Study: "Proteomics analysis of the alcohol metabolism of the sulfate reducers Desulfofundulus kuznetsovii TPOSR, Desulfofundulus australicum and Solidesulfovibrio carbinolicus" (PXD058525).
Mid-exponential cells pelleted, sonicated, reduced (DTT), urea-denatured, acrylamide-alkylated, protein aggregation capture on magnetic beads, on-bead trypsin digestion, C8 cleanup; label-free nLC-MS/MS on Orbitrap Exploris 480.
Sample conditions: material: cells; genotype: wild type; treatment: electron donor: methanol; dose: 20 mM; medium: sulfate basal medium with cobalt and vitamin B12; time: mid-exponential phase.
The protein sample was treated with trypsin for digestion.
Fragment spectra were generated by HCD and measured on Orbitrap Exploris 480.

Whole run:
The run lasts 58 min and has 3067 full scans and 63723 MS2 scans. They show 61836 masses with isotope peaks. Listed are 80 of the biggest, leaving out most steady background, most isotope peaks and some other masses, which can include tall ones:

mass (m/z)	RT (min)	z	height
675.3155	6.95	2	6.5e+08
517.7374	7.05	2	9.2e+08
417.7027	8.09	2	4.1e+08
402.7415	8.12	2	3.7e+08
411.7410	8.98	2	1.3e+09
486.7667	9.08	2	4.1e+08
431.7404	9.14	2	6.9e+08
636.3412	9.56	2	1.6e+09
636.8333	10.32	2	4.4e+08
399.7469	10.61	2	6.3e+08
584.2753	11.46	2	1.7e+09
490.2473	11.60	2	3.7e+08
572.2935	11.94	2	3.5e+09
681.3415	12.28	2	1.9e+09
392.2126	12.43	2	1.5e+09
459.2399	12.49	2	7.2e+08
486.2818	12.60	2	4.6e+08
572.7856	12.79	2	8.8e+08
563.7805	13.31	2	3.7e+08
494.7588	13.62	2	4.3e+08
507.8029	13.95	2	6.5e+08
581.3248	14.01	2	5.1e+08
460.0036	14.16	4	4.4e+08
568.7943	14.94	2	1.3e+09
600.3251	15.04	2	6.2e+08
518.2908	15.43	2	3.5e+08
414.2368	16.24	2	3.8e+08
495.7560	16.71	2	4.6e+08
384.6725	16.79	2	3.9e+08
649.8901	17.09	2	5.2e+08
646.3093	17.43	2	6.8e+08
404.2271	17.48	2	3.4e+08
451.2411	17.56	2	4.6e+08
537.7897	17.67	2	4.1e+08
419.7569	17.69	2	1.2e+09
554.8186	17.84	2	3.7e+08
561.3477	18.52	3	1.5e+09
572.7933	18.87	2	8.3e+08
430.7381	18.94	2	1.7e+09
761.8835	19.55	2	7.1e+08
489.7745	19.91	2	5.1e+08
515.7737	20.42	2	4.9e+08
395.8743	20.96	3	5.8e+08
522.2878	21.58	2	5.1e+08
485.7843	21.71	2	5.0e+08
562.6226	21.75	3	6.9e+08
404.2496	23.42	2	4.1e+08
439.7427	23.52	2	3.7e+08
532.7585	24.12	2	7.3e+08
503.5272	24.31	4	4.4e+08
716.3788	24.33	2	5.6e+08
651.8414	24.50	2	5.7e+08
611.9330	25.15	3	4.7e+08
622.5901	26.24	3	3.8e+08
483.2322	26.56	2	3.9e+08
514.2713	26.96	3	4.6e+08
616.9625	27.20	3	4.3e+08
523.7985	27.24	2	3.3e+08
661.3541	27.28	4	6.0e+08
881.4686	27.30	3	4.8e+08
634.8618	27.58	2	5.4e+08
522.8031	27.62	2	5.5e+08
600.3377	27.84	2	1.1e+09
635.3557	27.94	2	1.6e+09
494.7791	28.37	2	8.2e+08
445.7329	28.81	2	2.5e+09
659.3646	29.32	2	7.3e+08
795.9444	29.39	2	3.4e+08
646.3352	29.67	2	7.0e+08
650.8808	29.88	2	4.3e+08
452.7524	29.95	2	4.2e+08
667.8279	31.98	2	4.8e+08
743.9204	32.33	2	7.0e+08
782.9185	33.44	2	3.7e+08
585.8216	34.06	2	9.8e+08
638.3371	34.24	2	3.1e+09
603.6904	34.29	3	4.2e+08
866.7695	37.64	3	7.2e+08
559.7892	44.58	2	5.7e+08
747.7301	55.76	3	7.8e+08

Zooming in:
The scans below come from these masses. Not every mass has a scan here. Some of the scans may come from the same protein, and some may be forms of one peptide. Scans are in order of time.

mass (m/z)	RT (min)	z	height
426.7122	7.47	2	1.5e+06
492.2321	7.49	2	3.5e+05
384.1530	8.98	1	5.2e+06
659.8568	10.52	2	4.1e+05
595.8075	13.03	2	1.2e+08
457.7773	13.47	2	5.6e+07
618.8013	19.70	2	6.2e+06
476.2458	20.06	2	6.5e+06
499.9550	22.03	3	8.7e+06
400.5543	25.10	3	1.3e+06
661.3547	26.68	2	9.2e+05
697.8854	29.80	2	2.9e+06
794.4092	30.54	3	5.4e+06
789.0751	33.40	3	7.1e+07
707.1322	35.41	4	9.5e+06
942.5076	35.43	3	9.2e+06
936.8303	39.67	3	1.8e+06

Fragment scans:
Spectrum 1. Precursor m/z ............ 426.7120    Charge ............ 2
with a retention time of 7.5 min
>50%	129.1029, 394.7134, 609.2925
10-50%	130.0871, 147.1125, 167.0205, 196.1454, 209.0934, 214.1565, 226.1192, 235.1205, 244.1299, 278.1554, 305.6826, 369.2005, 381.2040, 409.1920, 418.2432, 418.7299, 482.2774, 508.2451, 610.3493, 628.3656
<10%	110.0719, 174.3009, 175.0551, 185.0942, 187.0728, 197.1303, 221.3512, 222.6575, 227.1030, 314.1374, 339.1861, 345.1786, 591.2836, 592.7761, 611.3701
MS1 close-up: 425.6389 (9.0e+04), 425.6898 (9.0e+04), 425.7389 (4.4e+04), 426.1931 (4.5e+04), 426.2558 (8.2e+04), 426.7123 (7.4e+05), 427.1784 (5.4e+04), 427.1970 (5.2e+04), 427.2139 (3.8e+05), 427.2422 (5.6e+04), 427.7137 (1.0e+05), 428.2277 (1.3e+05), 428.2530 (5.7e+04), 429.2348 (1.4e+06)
Suggested sequence: DKTTEMK
Estimated confidence: 99%
Alternative assignments: none
Peak assignments:
y1-H2O	129.1029
y5	609.2925
y1	147.1125
y2	278.1554
y1-NH3	130.0871
b2-H2O	226.1192
y4	508.2451
y6²⁺	369.2005
b2	244.1299
b2-NH3	227.1030
y5-H2O	591.2836
b3	345.1786

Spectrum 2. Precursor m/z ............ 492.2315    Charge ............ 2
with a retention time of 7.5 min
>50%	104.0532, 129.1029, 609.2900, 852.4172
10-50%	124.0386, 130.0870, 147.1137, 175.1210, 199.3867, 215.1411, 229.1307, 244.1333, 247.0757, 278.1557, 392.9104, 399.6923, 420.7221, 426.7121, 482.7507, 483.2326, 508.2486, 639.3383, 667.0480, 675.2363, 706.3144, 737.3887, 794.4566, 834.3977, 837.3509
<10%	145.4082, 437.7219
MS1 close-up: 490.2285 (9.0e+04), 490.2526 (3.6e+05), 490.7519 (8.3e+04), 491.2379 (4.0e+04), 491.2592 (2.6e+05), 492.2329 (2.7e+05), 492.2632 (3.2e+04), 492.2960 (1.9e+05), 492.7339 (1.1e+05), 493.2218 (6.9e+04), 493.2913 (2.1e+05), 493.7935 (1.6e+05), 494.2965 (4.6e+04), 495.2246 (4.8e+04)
Relative to scan 1, the neutral mass is about 131.04 Da heavier. The peaks in common include scan 1's y1, y2, y4 and y5.
Suggested sequence: MDKTTEMK
Estimated confidence: 99%
Alternative assignments: none
Peak assignments:
y1-H2O	129.1029
imm M	104.0532
y7	852.4172
y5	609.2900
y2	278.1557
y7²⁺	426.7121
y6	737.3887
y1	147.1137
y4	508.2486
b6	706.3144
b2	247.0757
parent-H2O²⁺	483.2326
y1-NH3	130.0870
b7	837.3509

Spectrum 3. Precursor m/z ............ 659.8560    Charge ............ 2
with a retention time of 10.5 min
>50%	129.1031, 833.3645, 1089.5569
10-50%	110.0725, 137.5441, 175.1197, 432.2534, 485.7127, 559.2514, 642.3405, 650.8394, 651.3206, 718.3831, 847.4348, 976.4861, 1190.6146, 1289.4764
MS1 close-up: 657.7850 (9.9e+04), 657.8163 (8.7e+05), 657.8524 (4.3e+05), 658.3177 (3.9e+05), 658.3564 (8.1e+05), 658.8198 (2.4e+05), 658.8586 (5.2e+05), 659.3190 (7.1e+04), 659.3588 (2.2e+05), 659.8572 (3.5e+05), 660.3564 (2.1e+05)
Suggested sequence: KTLEEGQTVTGR
Estimated confidence: 99%
Alternative assignments: none
Peak assignments:
y10	1089.5569
y7	718.3831
parent-H2O²⁺	650.8394
y9	976.4861
y11	1190.6146
y1	175.1197
y8	847.4348
y4	432.2534

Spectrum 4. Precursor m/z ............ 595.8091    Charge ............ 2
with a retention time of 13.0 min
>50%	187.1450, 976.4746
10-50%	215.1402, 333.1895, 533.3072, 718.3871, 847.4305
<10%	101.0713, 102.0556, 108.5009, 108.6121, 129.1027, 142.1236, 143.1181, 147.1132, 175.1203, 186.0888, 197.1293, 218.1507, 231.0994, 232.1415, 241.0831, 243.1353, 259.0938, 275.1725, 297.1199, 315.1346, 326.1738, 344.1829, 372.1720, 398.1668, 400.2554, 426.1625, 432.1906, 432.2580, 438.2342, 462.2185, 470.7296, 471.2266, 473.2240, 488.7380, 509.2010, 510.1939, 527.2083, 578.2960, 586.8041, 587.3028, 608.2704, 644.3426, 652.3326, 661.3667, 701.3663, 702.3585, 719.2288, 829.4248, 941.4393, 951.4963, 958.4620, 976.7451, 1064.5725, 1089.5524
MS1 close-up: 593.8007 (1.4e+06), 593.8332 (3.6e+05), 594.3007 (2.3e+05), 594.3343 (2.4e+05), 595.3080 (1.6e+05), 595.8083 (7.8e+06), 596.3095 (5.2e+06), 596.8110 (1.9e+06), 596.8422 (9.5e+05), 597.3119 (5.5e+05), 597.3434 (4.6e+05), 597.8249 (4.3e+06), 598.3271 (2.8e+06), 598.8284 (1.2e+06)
Relative to scan 3, this peptide measures about 128.09 Da lighter. Recurring here: scan 3's y1, y4, y7, y8, y9 and y10.
Suggested sequence: TLEEGQTVTGR
Estimated confidence: 99%
Alternative assignments: none
Peak assignments:
a2	187.1450
y9	976.4746
y7	718.3871
y8	847.4305
b2	215.1402
y5	533.3072
y3	333.1895
y4	432.2580
y9-H2O	958.4620
b3	344.1829
y2	232.1415
y6	661.3667
internal EE	259.0938
imm Q	101.0713
internal LE	243.1353
y8-H2O	829.4248
internal EE-H2O	241.0831
imm E	102.0556
internal EE-CO	231.0994
y1	175.1203
y7-NH3	701.3663
internal GQ	186.0888
b4	473.2240
y6-NH3	644.3426
y10	1089.5524
b3-H2O	326.1738
b2-H2O	197.1293
parent-H2O²⁺	586.8041
y9²⁺	488.7380

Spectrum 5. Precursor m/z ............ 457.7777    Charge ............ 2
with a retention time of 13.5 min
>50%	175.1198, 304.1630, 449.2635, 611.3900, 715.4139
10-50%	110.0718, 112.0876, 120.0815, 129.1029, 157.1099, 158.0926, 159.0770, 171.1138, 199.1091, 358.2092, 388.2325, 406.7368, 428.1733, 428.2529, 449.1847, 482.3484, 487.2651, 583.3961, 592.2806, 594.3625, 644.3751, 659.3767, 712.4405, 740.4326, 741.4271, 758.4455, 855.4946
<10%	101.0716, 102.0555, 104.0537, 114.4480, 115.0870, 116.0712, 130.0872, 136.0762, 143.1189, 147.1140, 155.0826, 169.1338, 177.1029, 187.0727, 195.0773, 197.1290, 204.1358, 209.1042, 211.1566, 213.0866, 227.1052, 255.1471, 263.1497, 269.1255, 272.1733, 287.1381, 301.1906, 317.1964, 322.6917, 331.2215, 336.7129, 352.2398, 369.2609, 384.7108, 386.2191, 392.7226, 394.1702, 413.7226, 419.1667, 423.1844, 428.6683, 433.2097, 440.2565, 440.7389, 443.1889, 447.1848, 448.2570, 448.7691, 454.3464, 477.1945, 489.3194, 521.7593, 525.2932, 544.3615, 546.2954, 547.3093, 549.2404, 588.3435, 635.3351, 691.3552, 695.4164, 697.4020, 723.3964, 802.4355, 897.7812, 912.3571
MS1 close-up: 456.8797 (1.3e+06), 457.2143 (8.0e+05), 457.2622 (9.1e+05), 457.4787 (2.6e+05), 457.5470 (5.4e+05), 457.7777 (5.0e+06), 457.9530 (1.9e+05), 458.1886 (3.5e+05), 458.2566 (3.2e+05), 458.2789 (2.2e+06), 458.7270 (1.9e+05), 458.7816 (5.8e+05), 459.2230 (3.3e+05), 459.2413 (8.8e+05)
Suggested sequence: RVLLEER
Estimated confidence: 99%
Alternative assignments: none
Peak assignments:
y2	304.1630
b5	611.3900
parent-NH3²⁺	449.2635
y1	175.1198
y6	758.4455
b6	740.4326
y5	659.3767
a5	583.3961
b4	482.3484
a6	712.4405
y6-NH3	741.4271
y1-NH3	158.0926
y1-H2O	157.1099
imm R-NH3	112.0876
b5-NH3	594.3625
imm E	102.0555
b3	369.2609
parent-H2O²⁺	448.7691
y2-NH3	287.1381
y4	546.2954
y3	433.2097
b3-NH3	352.2398

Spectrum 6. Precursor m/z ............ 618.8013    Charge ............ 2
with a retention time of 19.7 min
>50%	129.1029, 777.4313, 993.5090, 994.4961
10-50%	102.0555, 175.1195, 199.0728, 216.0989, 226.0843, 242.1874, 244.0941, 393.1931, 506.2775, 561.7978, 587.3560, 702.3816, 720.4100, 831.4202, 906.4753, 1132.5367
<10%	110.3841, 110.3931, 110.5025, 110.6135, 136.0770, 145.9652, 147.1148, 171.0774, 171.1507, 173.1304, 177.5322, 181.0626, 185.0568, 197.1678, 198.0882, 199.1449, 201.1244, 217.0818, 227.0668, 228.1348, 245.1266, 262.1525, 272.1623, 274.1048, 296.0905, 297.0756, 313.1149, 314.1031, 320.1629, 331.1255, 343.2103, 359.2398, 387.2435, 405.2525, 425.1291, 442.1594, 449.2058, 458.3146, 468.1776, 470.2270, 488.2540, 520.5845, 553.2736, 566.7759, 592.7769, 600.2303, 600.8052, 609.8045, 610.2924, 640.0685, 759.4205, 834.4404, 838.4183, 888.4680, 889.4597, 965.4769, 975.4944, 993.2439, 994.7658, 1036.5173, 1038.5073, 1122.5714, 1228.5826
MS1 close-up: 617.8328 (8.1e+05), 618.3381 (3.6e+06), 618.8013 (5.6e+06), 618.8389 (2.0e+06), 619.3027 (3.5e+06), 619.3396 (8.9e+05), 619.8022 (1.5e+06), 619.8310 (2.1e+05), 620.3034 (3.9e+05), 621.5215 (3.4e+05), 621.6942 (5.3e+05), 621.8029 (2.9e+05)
Suggested sequence: NESEGTIIMSR
Estimated confidence: 99%
Alternative assignments: none
Peak assignments:
y9	993.5090
y7	777.4313
b2	244.0941
a2	216.0989
y8	906.4753
y4	506.2775
b2-H2O	226.0843
y3	393.1931
y6	720.4100
internal ES-H2O	199.0728
y1	175.1195
imm E	102.0555
y9-H2O	975.4944
y2	262.1525
b3	331.1255
b3-H2O	313.1149
y8-H2O	888.4680
b3-NH3	314.1031
b6-H2O	600.2303
b4-H2O	442.1594
y7-H2O	759.4205
b2-NH3	227.0668
internal ES	217.0818
internal GTI	272.1623
y9-H2O²⁺	488.2540
parent-NH3²⁺	610.2924
internal SEG	274.1048
y2-NH3	245.1266

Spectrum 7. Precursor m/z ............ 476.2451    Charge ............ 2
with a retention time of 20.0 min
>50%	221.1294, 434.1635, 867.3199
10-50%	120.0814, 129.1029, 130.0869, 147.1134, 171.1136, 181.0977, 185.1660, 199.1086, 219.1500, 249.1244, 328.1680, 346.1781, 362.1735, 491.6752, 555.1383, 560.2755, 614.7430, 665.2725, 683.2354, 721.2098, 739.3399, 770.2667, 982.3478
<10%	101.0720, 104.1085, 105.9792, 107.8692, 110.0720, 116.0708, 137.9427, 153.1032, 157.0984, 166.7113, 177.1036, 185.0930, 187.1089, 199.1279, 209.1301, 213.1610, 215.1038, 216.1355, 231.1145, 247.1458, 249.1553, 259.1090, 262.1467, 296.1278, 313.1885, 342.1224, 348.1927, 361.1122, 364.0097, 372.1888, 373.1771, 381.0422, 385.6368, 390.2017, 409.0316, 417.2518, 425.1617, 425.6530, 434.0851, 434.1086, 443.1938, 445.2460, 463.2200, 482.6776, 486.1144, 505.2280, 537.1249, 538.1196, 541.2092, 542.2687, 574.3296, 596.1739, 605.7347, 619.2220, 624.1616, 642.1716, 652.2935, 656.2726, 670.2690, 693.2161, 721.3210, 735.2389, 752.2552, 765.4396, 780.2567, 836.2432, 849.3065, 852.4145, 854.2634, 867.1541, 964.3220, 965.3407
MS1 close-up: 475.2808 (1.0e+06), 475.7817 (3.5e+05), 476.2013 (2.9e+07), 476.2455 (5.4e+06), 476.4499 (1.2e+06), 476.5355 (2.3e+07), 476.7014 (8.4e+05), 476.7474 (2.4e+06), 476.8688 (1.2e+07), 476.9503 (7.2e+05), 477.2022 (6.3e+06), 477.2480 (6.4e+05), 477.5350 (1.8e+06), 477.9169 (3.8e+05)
Suggested sequence: VLSFDQDK
Estimated confidence: 99%
Alternative assignments: none
Peak assignments:
y1-H2O	129.1029
imm F	120.0814
a2	185.1660
y1	147.1134
y1-NH3	130.0869
y7	852.4145
b2	213.1610
y4	505.2280
y5	652.2935
y3	390.2017
imm Q	101.0720
y3-NH3	373.1771
y3-H2O	372.1888
y6-H2O	721.3210

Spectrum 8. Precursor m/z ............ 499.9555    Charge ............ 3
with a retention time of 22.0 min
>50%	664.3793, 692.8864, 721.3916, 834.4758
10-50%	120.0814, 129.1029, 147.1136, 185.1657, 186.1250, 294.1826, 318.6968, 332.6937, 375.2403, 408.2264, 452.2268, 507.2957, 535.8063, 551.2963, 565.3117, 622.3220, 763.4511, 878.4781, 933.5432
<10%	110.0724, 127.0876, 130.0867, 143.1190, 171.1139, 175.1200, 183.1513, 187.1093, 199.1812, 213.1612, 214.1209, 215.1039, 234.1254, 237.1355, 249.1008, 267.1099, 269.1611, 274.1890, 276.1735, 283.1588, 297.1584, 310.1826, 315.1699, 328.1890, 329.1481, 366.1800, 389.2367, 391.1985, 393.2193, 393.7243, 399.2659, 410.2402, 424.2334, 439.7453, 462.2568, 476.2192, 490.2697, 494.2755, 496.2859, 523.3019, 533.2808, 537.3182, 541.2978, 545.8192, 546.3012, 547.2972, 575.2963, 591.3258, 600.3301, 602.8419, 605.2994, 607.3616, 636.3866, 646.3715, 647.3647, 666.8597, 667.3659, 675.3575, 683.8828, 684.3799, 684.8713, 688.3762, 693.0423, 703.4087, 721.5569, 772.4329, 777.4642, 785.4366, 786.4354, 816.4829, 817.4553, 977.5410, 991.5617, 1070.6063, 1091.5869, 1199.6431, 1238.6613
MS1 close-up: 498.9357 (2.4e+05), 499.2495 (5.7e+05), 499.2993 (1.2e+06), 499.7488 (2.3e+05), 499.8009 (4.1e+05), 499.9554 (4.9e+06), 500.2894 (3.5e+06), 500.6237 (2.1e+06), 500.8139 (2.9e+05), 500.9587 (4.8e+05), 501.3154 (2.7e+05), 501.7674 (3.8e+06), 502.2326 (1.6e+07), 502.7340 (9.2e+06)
Suggested sequence: IGKEHVLVDVNFK
Estimated confidence: 99%
Alternative assignments: none
Peak assignments:
y12²⁺	692.8864
y7	834.4758
y6	721.3916
b6	664.3793
y5	622.3220
b5	565.3117
y1-H2O	129.1029
y4	507.2957
imm F	120.0814
y2	294.1826
y8	933.5432
b6²⁺	332.6937
y3	408.2264
y1	147.1136
internal GKEH	452.2268
internal VL-CO	185.1657
y9²⁺	535.8063
internal GK	186.1250
b7²⁺	389.2367
b9²⁺	496.2859
a5	537.3182
y9	1070.6063
y1-NH3	130.0867
a6	636.3866
y10²⁺	600.3301
b7	777.4642
b5²⁺	283.1588
internal EH	267.1099
b2	171.1139
y3-NH3	391.1985
internal VL	213.1612
y12-NH3²⁺	684.3799
a2	143.1190
imm H	110.0724
internal EHV	366.1800
y12-H2O²⁺	683.8828
internal DVN	329.1481
b5-H2O	547.2972
parent-NH3³⁺	494.2755
internal HV	237.1355
internal GKE	315.1699
internal VD	215.1039
b11²⁺	602.8419
internal VD-CO	187.1093
internal GKE-H2O	297.1584
b12-H2O²⁺	667.3659
internal DVNF	476.2192
y10	1199.6431
y10-H2O²⁺	591.3258
y5-NH3	605.2994
internal EH-H2O	249.1008
b10²⁺	545.8192
internal VN	214.1209
b9	991.5617
y12³⁺	462.2568
internal LVD	328.1890
b6-H2O	646.3715
y4-NH3	490.2697
y2-H2O	276.1735
b4-H2O	410.2402
y7-NH3	817.4553

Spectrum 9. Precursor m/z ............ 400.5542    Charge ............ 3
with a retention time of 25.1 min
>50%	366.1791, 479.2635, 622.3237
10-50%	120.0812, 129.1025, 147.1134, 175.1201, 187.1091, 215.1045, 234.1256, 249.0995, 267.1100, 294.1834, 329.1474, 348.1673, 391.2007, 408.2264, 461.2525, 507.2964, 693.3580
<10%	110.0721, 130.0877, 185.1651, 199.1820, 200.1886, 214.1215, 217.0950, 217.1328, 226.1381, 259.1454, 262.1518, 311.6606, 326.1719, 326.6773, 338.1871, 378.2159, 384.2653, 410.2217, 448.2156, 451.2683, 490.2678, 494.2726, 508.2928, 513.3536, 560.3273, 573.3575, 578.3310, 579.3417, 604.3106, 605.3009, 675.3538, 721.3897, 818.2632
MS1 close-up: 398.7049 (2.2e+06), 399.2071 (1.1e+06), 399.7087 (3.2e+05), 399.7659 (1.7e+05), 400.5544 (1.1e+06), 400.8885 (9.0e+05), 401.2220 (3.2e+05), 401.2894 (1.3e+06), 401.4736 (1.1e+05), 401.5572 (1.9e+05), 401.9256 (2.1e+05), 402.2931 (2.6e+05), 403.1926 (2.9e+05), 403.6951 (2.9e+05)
Against scan 8, the neutral mass is about 298.20 Da lighter. Shared peaks include scan 8's y1, y2, y3, y4, y5 and y6. Shifted by that mass: scan 8's b5 to 267.1100 (b2 here), b6 to 366.1791 (b3 here), b7 to 479.2635 (b4 here), b9 to 693.3580 (b6 here).
Suggested sequence: EHVLVDVNFK
Estimated confidence: 99%
Alternative assignments: none
Peak assignments:
b3	366.1791
y5	622.3237
b4	479.2635
b2	267.1100
y3	408.2264
b3-H2O	348.1673
y4	507.2964
y2	294.1834
b2-H2O	249.0995
internal VD-CO	187.1091
imm F	120.0812
internal DVN	329.1474
y1	147.1134
y1-H2O	129.1025
b4-H2O	461.2525
y3-NH3	391.2007
internal VD	215.1045
b6	693.3580
y5-H2O	604.3106
imm H	110.0721
a4	451.2683
b5	578.3310
y1-NH3	130.0877
b5-H2O	560.3273
y5-NH3	605.3009
b6-H2O	675.3538
y4-NH3	490.2678
y6	721.3897
internal VN	214.1215
a3	338.1871
y5²⁺	311.6606

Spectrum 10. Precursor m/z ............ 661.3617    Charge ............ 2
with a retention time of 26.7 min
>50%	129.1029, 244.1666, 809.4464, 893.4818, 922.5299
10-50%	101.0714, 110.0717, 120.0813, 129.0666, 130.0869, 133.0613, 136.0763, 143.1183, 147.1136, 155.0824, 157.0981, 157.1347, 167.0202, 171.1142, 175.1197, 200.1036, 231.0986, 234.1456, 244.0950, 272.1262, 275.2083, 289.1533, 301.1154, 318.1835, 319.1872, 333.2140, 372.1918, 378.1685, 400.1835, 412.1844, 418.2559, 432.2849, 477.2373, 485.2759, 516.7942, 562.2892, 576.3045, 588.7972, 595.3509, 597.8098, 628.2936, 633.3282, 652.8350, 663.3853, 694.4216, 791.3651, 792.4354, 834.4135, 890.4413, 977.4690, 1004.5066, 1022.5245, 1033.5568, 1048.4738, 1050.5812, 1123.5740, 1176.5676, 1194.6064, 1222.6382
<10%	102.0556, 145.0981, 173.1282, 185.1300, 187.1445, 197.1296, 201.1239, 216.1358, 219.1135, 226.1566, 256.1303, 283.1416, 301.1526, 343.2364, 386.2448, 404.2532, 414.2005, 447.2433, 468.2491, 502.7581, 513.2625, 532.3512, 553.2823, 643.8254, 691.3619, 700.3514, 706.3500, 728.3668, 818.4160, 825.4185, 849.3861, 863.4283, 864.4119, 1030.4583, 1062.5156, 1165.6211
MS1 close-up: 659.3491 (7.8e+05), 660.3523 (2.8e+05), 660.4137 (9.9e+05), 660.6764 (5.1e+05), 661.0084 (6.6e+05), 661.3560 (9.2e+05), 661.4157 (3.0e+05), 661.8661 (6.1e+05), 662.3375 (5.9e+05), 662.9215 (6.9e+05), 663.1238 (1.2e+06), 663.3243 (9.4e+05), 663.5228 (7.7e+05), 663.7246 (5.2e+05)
Suggested sequence: VGDQIDVYVVSK
Estimated confidence: 99%
Alternative assignments: none
Peak assignments:
y7	809.4464
a2	129.1029
y8	922.5299
y11	1222.6382
y1	147.1136
parent-NH3²⁺	652.8350
imm Y	136.0763
y2	234.1456
y5	595.3509
y3	333.2140
imm Q	101.0714
internal DVYV	477.2373
b4	400.1835
y4	432.2849
y6	694.4216
internal GDQ	301.1154
b2	157.0981
y1-NH3	130.0869
y9	1050.5812
b3	272.1262
internal DVY	378.1685
b8	890.4413
y9-NH3	1033.5568
a5	485.2759
b6	628.2936
y9-H2O²⁺	516.7942
a4	372.1918
internal GDQI	414.2005
y2-H2O	216.1358
b5	513.2625
y10	1165.6211

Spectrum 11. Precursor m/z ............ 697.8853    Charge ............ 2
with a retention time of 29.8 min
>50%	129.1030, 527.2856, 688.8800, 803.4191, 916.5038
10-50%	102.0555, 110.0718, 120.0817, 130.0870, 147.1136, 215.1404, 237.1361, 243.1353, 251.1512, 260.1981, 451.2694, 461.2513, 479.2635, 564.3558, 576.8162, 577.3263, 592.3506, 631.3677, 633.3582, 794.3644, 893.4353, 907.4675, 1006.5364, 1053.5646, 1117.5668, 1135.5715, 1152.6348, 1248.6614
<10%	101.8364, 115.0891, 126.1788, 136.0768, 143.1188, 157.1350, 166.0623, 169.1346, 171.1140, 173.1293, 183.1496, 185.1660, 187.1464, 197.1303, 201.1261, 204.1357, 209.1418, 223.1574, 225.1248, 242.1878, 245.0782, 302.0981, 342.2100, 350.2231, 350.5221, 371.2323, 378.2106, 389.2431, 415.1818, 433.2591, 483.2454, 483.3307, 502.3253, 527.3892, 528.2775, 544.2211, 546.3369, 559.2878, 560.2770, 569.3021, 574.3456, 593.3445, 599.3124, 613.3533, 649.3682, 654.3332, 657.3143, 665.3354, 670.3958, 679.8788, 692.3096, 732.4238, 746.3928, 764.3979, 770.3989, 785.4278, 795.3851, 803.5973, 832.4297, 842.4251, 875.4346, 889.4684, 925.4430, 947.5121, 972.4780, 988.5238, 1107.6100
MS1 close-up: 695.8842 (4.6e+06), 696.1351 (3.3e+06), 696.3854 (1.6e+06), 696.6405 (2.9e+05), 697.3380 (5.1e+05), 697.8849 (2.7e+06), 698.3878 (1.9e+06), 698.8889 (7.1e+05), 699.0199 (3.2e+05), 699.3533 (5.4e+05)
Suggested sequence: ELVHLGDELELK
Estimated confidence: 99%
Alternative assignments: none
Peak assignments:
y9²⁺	527.2856
y7	803.4191
y8	916.5038
parent-H2O²⁺	688.8800
y1-H2O	129.1030
y9	1053.5646
imm H	110.0718
y2	260.1981
b10	1135.5715
y1	147.1136
b2	243.1353
b4	479.2635
a2	215.1404
b5	592.3506
y10²⁺	576.8162
y1-NH3	130.0870
b10-H2O	1117.5668
b8	893.4353
b4-H2O	461.2513
b9	1006.5364
y5	631.3677
a1	102.0555
internal HL	251.1512
y10	1152.6348
b11	1248.6614
internal VH	237.1361
y11²⁺	633.3582
a4	451.2694
a5	564.3558
y4	502.3253
y6	746.3928
b7	764.3979
internal LG-CO	143.1188
y3-H2O	371.2323
y3	389.2431
b9-H2O	988.5238
internal LVH	350.2231
b2-H2O	225.1248
y2-H2O	242.1878
internal DE	245.0782
internal HL-CO	223.1574
b5-H2O	574.3456
internal LG	171.1140
b8-H2O	875.4346
internal GDE	302.0981
y5-H2O	613.3533
internal VH-CO	209.1418
b3	342.2100
b6	649.3682
internal LGDE	415.1818
b10-H2O²⁺	559.2878

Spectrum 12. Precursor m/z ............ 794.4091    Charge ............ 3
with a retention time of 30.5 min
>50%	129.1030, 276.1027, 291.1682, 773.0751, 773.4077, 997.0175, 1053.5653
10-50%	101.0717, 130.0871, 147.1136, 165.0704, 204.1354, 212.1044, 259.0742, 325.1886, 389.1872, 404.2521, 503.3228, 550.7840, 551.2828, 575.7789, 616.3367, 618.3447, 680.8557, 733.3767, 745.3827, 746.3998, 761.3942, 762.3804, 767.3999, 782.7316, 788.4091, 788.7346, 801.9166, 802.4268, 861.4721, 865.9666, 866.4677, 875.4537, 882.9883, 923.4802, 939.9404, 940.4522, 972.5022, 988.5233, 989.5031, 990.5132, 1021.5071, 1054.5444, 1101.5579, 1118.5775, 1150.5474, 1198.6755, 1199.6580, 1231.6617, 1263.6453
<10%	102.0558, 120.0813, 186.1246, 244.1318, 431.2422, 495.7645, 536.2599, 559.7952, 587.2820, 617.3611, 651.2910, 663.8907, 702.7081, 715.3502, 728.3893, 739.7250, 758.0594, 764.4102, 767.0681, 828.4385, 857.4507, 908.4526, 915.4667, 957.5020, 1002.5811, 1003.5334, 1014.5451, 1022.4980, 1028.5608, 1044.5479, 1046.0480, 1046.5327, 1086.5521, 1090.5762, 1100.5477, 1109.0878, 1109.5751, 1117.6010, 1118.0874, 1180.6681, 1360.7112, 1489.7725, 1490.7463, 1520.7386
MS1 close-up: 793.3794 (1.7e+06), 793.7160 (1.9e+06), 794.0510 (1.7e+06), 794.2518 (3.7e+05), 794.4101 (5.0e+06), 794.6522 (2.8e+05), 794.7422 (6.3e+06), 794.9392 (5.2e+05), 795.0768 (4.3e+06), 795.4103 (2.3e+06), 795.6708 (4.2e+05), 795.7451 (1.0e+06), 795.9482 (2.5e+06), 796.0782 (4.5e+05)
Suggested sequence: M[Oxidation]QLFDKLEEIQEKDDVISGK
Estimated confidence: 99%
Alternative assignments: none
Peak assignments:
parent-CH4SO³⁺+i	773.4077
y1-H2O	129.1030
y3	291.1682
b2	276.1027
parent-CH4SO³⁺	773.0751
y17²⁺	997.0175
y18²⁺	1053.5653
b3	389.1872
y9	990.5132
y2	204.1354
y10	1118.5775
y8	861.4721
y16²⁺	923.4802
y7	733.3767
b9	1150.5474
b2-CH4SO	212.1044
y11²⁺	616.3367
y1	147.1136
y15²⁺+i	866.4677
parent-NH3³⁺	788.7346
y4	404.2521
y6	618.3447
y10-NH3²⁺	551.2828
imm Q	101.0717
y10-NH3	1101.5579
y5	503.3228
y15²⁺	865.9666
y13²⁺	745.3827
b3-CH4SO	325.1886
b9²⁺	575.7789
b2-NH3	259.0742
b15²⁺	939.9404
y1-NH3	130.0871
y10-H2O²⁺	550.7840
y11	1231.6617
b8	1021.5071
y12²⁺	680.8557
y14²⁺	801.9166
y9-H2O	972.5022
parent-H2O³⁺	788.4091
b10	1263.6453
y2-H2O	186.1246
b9-CH4SO	1086.5521
imm F	120.0813
y10²⁺	559.7952
y8²⁺	431.2422
b4	536.2599
b5	651.2910
imm E	102.0558
b5-CH4SO	587.2820
y18³⁺	702.7081
y19²⁺	1117.6010
y12	1360.7112
y19-NH3²⁺	1109.0878
y18-H2O²⁺	1044.5479
y15-NH3²⁺	857.4507
internal DK	244.1318
y9²⁺	495.7645
b12	1520.7386

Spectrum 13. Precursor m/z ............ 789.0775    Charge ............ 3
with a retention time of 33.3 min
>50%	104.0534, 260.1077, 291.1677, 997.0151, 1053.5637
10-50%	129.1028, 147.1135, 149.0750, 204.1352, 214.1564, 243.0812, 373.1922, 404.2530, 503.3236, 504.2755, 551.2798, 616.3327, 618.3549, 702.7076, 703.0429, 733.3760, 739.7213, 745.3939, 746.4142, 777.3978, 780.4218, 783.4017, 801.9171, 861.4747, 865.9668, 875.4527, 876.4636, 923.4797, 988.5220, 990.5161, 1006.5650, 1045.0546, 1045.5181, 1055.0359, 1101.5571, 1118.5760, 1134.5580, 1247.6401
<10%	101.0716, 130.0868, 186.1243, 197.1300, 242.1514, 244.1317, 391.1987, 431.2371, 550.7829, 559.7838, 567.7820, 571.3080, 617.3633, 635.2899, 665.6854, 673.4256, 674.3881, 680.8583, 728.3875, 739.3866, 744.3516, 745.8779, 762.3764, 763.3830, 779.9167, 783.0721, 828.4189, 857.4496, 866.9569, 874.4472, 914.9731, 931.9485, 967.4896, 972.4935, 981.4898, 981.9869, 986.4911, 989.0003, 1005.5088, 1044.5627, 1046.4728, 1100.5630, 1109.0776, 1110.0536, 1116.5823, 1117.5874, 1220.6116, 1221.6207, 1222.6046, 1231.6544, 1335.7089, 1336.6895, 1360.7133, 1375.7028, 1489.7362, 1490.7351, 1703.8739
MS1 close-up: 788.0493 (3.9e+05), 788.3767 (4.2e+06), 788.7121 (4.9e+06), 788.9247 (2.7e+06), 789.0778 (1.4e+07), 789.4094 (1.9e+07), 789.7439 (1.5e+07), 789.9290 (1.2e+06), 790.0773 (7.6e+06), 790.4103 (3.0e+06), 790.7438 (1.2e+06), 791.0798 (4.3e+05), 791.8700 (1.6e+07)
Compared with scan 12, this peptide measures about 15.99 Da lighter. Shared peaks include scan 12's y12²⁺, y14²⁺, y15²⁺, y16²⁺, y17²⁺, y18²⁺, y18³⁺ and y19²⁺. Shifted by that mass: that scan's b2 to 260.1077, b3 to 373.1922, b5 to 635.2899, b8 to 1005.5088, b9 to 1134.5580.
Suggested sequence: MQLFDKLEEIQEKDDVISGK
Estimated confidence: 99%
Alternative assignments: none
Peak assignments:
b2	260.1077
imm M	104.0534
y18²⁺	1053.5637
y3	291.1677
y17²⁺	997.0151
y1-H2O	129.1028
b3	373.1922
y9	990.5161
y10	1118.5760
y16²⁺	923.4797
y2	204.1352
b9	1134.5580
y7	733.3760
y19³⁺	745.3939
y15²⁺	865.9668
y8	861.4747
b2-NH3	243.0812
y18³⁺+i	703.0429
y11²⁺	616.3327
y4	404.2530
y1	147.1135
parent-NH3³⁺	783.4017
b7	876.4636
y6	618.3549
y18³⁺	702.7076
b10	1247.6401
y14²⁺	801.9171
y10-NH3	1101.5571
y10-NH3²⁺	551.2798
internal QL-CO	214.1564
y18-NH3²⁺	1045.0546
y5	503.3236
internal QL	242.1514
y19²⁺	1117.5874
b15²⁺	931.9485
b8	1005.5088
y19-NH3²⁺	1109.0776
y11	1231.6544
y13+i	1490.7351
y8²⁺	431.2371
y13	1489.7362
b16²⁺+i	981.9869
y1-NH3	130.0868
y2-H2O	186.1243
y12	1360.7133
imm Q	101.0716
y18-H2O²⁺	1044.5627
y10²⁺	559.7838
b19²⁺	1110.0536
y10-H2O²⁺	550.7829
y15-NH3²⁺	857.4496
y9-H2O	972.4935
y10-H2O	1100.5630
parent-H2O³⁺	783.0721
b9²⁺	567.7820
internal DK	244.1317
b5	635.2899
b6	763.3830
y12²⁺	680.8583
y16-NH3²⁺	914.9731
b16²⁺	981.4898
b14²⁺	874.4472
internal FDK	391.1987
b11	1375.7028

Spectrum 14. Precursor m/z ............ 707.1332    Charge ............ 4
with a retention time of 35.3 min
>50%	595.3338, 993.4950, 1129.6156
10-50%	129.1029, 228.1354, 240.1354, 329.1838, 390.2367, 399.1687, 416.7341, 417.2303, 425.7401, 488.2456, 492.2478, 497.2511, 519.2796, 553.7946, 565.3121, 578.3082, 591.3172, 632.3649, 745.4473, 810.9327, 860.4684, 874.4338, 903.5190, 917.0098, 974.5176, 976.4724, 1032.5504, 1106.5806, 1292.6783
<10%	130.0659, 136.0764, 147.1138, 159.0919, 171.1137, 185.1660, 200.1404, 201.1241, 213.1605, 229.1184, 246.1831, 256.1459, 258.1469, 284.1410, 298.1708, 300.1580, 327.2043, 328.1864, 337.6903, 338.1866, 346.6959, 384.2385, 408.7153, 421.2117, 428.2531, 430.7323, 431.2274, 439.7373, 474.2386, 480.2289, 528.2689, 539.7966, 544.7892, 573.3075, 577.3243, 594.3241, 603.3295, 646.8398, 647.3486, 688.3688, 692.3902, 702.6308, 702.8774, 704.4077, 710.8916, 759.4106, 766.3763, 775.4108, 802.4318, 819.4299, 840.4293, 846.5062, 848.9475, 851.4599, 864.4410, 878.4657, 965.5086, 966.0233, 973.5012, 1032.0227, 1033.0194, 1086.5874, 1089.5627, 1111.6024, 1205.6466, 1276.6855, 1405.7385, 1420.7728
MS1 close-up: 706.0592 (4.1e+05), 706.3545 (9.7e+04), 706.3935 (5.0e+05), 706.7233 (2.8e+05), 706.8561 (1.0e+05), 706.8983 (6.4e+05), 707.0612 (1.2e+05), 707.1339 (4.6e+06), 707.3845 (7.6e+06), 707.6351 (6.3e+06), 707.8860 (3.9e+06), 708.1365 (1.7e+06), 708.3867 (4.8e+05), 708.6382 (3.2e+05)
Suggested sequence: QVRPNPWDIVAEKYPEGTILEGSVK
Estimated confidence: 99%
Alternative assignments: none
Peak assignments:
y11	1129.6156
b5	595.3338
b8	993.4950
b8-H2O²⁺	488.2456
y1-H2O	129.1029
b8²⁺	497.2511
y6	632.3649
y18²⁺	974.5176
y16²⁺	860.4684
b5-NH3	578.3082
y15²⁺	810.9327
y12	1292.6783
internal AEKY	492.2478
y5	519.2796
internal PWD	399.1687
y9	903.5190
y11²⁺	565.3121
b9	1106.5806
b9²⁺	553.7946
y17²⁺	917.0098
internal EK-H2O	240.1354
y4	390.2367
b2	228.1354
b8-NH3	976.4724
y7	745.4473
internal AEK	329.1838
y11-H2O	1111.6024
y13²⁺	710.8916
b7-NH3²⁺	431.2274
y14²⁺	775.4108
b7-H2O²⁺	430.7323
internal IV	213.1605
internal DI-CO	201.1241
internal IV-CO	185.1660
b9-H2O²⁺	544.7892
internal VAEK	428.2531
y18-H2O²⁺	965.5086
b3	384.2385
internal PW	284.1410
b9-NH3	1089.5627
internal PW-CO	256.1459
b14²⁺	848.9475
b6²⁺	346.6959
parent-NH3⁴⁺	702.8774
b7	878.4657
imm Y	136.0764
internal DI	229.1184
y16-H2O²⁺	851.4599
b5²⁺	298.1708
internal EKY	421.2117
a2	200.1404
b7²⁺	439.7373
internal VAE	300.1580
internal VA	171.1137
y1	147.1138
internal EK	258.1469
internal DIV	328.1864
y13	1420.7728
y12²⁺	646.8398
imm W	159.0919
b14-NH3²⁺	840.4293
b18-H2O²⁺	1032.0227
parent-H2O⁴⁺	702.6308
b10	1205.6466
b12	1405.7385
b6	692.3902
b6-NH3²⁺	338.1866
y8	846.5062
b6-H2O²⁺	337.6903
b11	1276.6855
b10²⁺	603.3295
b10-H2O²⁺	594.3241
b5-H2O	577.3243
y2	246.1831

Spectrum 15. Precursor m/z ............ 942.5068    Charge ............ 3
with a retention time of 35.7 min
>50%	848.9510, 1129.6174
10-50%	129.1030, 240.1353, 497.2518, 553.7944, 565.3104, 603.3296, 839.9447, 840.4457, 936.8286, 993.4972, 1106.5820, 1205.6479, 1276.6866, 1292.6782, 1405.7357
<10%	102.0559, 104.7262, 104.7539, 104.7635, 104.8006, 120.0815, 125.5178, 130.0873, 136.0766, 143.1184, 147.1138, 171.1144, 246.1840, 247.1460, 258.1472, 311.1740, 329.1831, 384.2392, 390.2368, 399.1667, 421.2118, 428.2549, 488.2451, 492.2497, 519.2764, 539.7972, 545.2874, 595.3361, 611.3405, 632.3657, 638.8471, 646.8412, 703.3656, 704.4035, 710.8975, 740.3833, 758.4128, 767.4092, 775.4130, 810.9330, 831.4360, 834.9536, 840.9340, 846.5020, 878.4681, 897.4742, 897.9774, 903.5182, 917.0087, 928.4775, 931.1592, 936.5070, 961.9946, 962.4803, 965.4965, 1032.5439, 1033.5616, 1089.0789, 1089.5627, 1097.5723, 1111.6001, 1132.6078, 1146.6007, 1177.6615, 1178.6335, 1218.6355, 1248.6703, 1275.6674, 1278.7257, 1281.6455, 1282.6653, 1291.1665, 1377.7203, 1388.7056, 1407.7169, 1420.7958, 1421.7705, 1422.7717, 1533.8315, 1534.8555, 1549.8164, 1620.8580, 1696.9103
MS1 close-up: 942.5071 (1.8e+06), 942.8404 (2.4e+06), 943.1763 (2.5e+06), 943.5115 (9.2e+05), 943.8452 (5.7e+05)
The same neutral mass as scan 14, at another charge and at about the same time. Shared peaks include scan 14's y11²⁺, y12, y12²⁺, y13, y13²⁺, y14²⁺, y15²⁺ and y17²⁺.
Suggested sequence: QVRPNPWDIVAEKYPEGTILEGSVK
Estimated confidence: 99%
Alternative assignments: none
Peak assignments:
y11	1129.6174
b14²⁺	848.9510
y1-H2O	129.1030
y12	1292.6782
b8	993.4972
b8²⁺	497.2518
b12	1405.7357
b9²⁺	553.7944
b10	1205.6479
b14-NH3²⁺	840.4457
b9	1106.5820
b14-H2O²⁺	839.9447
b11	1276.6866
parent-NH3³⁺	936.8286
internal EK-H2O	240.1353
y11²⁺	565.3104
b10²⁺	603.3296
y12²⁺	646.8412
parent-H2O³⁺	936.5070
y9	903.5182
b11²⁺	638.8471
y13²⁺	710.8975
y1	147.1138
y4	390.2368
y13	1420.7958
b8-H2O²⁺	488.2451
b13	1533.8315
b13²⁺	767.4092
internal AEK	329.1831
y6	632.3657
imm Y	136.0766
y5	519.2764
b5	595.3361
y15	1620.8580
b12²⁺	703.3656
internal EK	258.1472
b15²⁺+i	897.9774
b7	878.4681
y11-H2O	1111.6001
y14	1549.8164
b3	384.2392
y17²⁺	917.0087
y15²⁺	810.9330
y1-NH3	130.0873
b9-NH3²⁺	545.2874
y14²⁺	775.4130
b19²⁺	1097.5723
a10	1177.6615
a8	965.4965
b15²⁺	897.4742
internal PWD	399.1667
internal AEKY	492.2497
internal VA	171.1144
y12-NH3	1275.6674
b23-H2O²⁺	1281.6455
y23-NH3²⁺	1291.1665
internal AEK-H2O	311.1740
b16²⁺	961.9946
internal EKY	421.2118
b13-H2O²⁺	758.4128
y2	246.1840
b21²⁺	1218.6355
b9-NH3	1089.5627
b14	1696.9103
b12-NH3	1388.7056
internal VA-CO	143.1184
y8	846.5020
imm E	102.0559
internal VAEK	428.2549
internal PEGTIL	611.3405

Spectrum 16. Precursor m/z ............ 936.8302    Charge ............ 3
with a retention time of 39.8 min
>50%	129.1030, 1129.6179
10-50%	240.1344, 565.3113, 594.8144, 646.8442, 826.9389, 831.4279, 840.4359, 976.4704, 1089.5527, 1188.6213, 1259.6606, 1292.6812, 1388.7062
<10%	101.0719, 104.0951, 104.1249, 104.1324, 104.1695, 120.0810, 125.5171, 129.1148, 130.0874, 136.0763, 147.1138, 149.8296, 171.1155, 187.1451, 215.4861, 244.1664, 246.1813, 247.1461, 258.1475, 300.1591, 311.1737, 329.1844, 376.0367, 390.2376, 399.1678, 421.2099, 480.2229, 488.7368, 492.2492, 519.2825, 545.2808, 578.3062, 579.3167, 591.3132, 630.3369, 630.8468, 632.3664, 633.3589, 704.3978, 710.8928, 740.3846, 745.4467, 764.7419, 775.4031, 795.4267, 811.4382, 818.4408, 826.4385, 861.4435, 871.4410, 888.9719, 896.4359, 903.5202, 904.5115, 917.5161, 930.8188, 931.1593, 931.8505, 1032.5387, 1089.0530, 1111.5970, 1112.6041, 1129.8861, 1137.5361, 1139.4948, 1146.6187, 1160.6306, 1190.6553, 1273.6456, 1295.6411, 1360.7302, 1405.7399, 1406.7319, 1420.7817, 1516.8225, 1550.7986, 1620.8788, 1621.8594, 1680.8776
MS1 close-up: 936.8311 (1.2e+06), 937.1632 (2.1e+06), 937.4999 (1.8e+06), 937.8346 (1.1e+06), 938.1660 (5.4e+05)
Compared with scan 15, the neutral mass is about 17.03 Da lighter. The peaks in common include scan 15's y6, y9, y11, y11²⁺, y12, y12²⁺, y13 and y13²⁺. Shifted by that mass, divided by the ion's charge: that scan's b5 to 578.3062, b7 to 861.4435, b8 to 976.4704, b8²⁺ to 488.7368, b9 to 1089.5527.
Suggested sequence: [Gln->pyro-Glu]-QVRPNPWDIVAEKYPEGTILEGSVK
Estimated confidence: 99%
Alternative assignments: none
Peak assignments:
y11	1129.6179
y1-H2O	129.1030
b14²⁺	840.4359
b8	976.4704
b12	1388.7062
y12	1292.6812
b9	1089.5527
b10	1188.6213
b11	1259.6606
b14-H2O²⁺	831.4279
internal EK-H2O	240.1344
y12²⁺	646.8442
b10²⁺	594.8144
y11²⁺	565.3113
b5	578.3062
y1	147.1138
b8²⁺	488.7368
b9²⁺	545.2808
imm Y	136.0763
parent-NH3³⁺	931.1593
y9	903.5202
b7	861.4435
y6	632.3664
y4	390.2376
y13²⁺	710.8928
internal AEK	329.1844
y5	519.2825
y13	1420.7817
y1-NH3	130.0874
y11-H2O+i	1112.6041
y11-H2O	1111.5970
internal EK	258.1475
parent-H2O³⁺	930.8188
a10	1160.6306
b23-NH3²⁺	1273.6456
internal AEKY	492.2492
internal VAE	300.1591
b19²⁺	1089.0530
b11²⁺	630.3369
internal AEK-H2O	311.1737
imm R	129.1148
internal EKY	421.2099
imm Q	101.0719
b15²⁺	888.9719
y7	745.4467
b8-NH3²⁺	480.2229
internal PWD	399.1678
internal VA	171.1155
y2	246.1813

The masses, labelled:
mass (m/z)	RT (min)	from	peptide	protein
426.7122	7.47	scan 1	DKTTEMK	Small ribosomal subunit protein bS1 (A0A4P6HG13)
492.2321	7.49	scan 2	MDKTTEMK	Small ribosomal subunit protein bS1 (A0A4P6HG13)
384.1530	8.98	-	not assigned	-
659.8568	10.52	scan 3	KTLEEGQTVTGR	Small ribosomal subunit protein bS1 (A0A4P6HG13)
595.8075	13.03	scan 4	TLEEGQTVTGR	Small ribosomal subunit protein bS1 (A0A4P6HG13)
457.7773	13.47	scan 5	RVLLEER	Small ribosomal subunit protein bS1 (A0A4P6HG13)
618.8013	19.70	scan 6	NESEGTIIMSR	Small ribosomal subunit protein bS1 (A0A4P6HG13)
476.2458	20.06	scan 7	VLSFDQDK	Small ribosomal subunit protein bS1 (A0A4P6HG13)
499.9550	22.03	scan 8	IGKEHVLVDVNFK	Small ribosomal subunit protein bS1 (A0A4P6HG13)
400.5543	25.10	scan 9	EHVLVDVNFK	Small ribosomal subunit protein bS1 (A0A4P6HG13)
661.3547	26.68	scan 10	VGDQIDVYVVSK	Small ribosomal subunit protein bS1 (A0A4P6HG13)
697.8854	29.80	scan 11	ELVHLGDELELK	Small ribosomal subunit protein bS1 (A0A4P6HG13)
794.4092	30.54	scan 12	M[Oxidation]QLFDKLEEIQEKDDVISGK	Small ribosomal subunit protein bS1 (A0A4P6HG13)
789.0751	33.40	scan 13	MQLFDKLEEIQEKDDVISGK	Small ribosomal subunit protein bS1 (A0A4P6HG13)
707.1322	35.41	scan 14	QVRPNPWDIVAEKYPEGTILEGSVK	Small ribosomal subunit protein bS1 (A0A4P6HG13)
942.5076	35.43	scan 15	QVRPNPWDIVAEKYPEGTILEGSVK	Small ribosomal subunit protein bS1 (A0A4P6HG13)
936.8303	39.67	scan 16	[Gln->pyro-Glu]-QVRPNPWDIVAEKYPEGTILEGSVK	Small ribosomal subunit protein bS1 (A0A4P6HG13)

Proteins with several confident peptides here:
- Scans 1, 2, 3, 4, 5, 6, 7, 8, 9, 10, 11, 12, 13, 14, 15 and 16: 13 peptides of Small ribosomal subunit protein bS1 (C3Y92_01540, A0A4P6HG13, Solidesulfovibrio carbinolicus). These scans cover residues 1-8, 47-59, 80-102, 108-127, 187-193, 203-214, 249-268 and 364-388 of its 576 residues.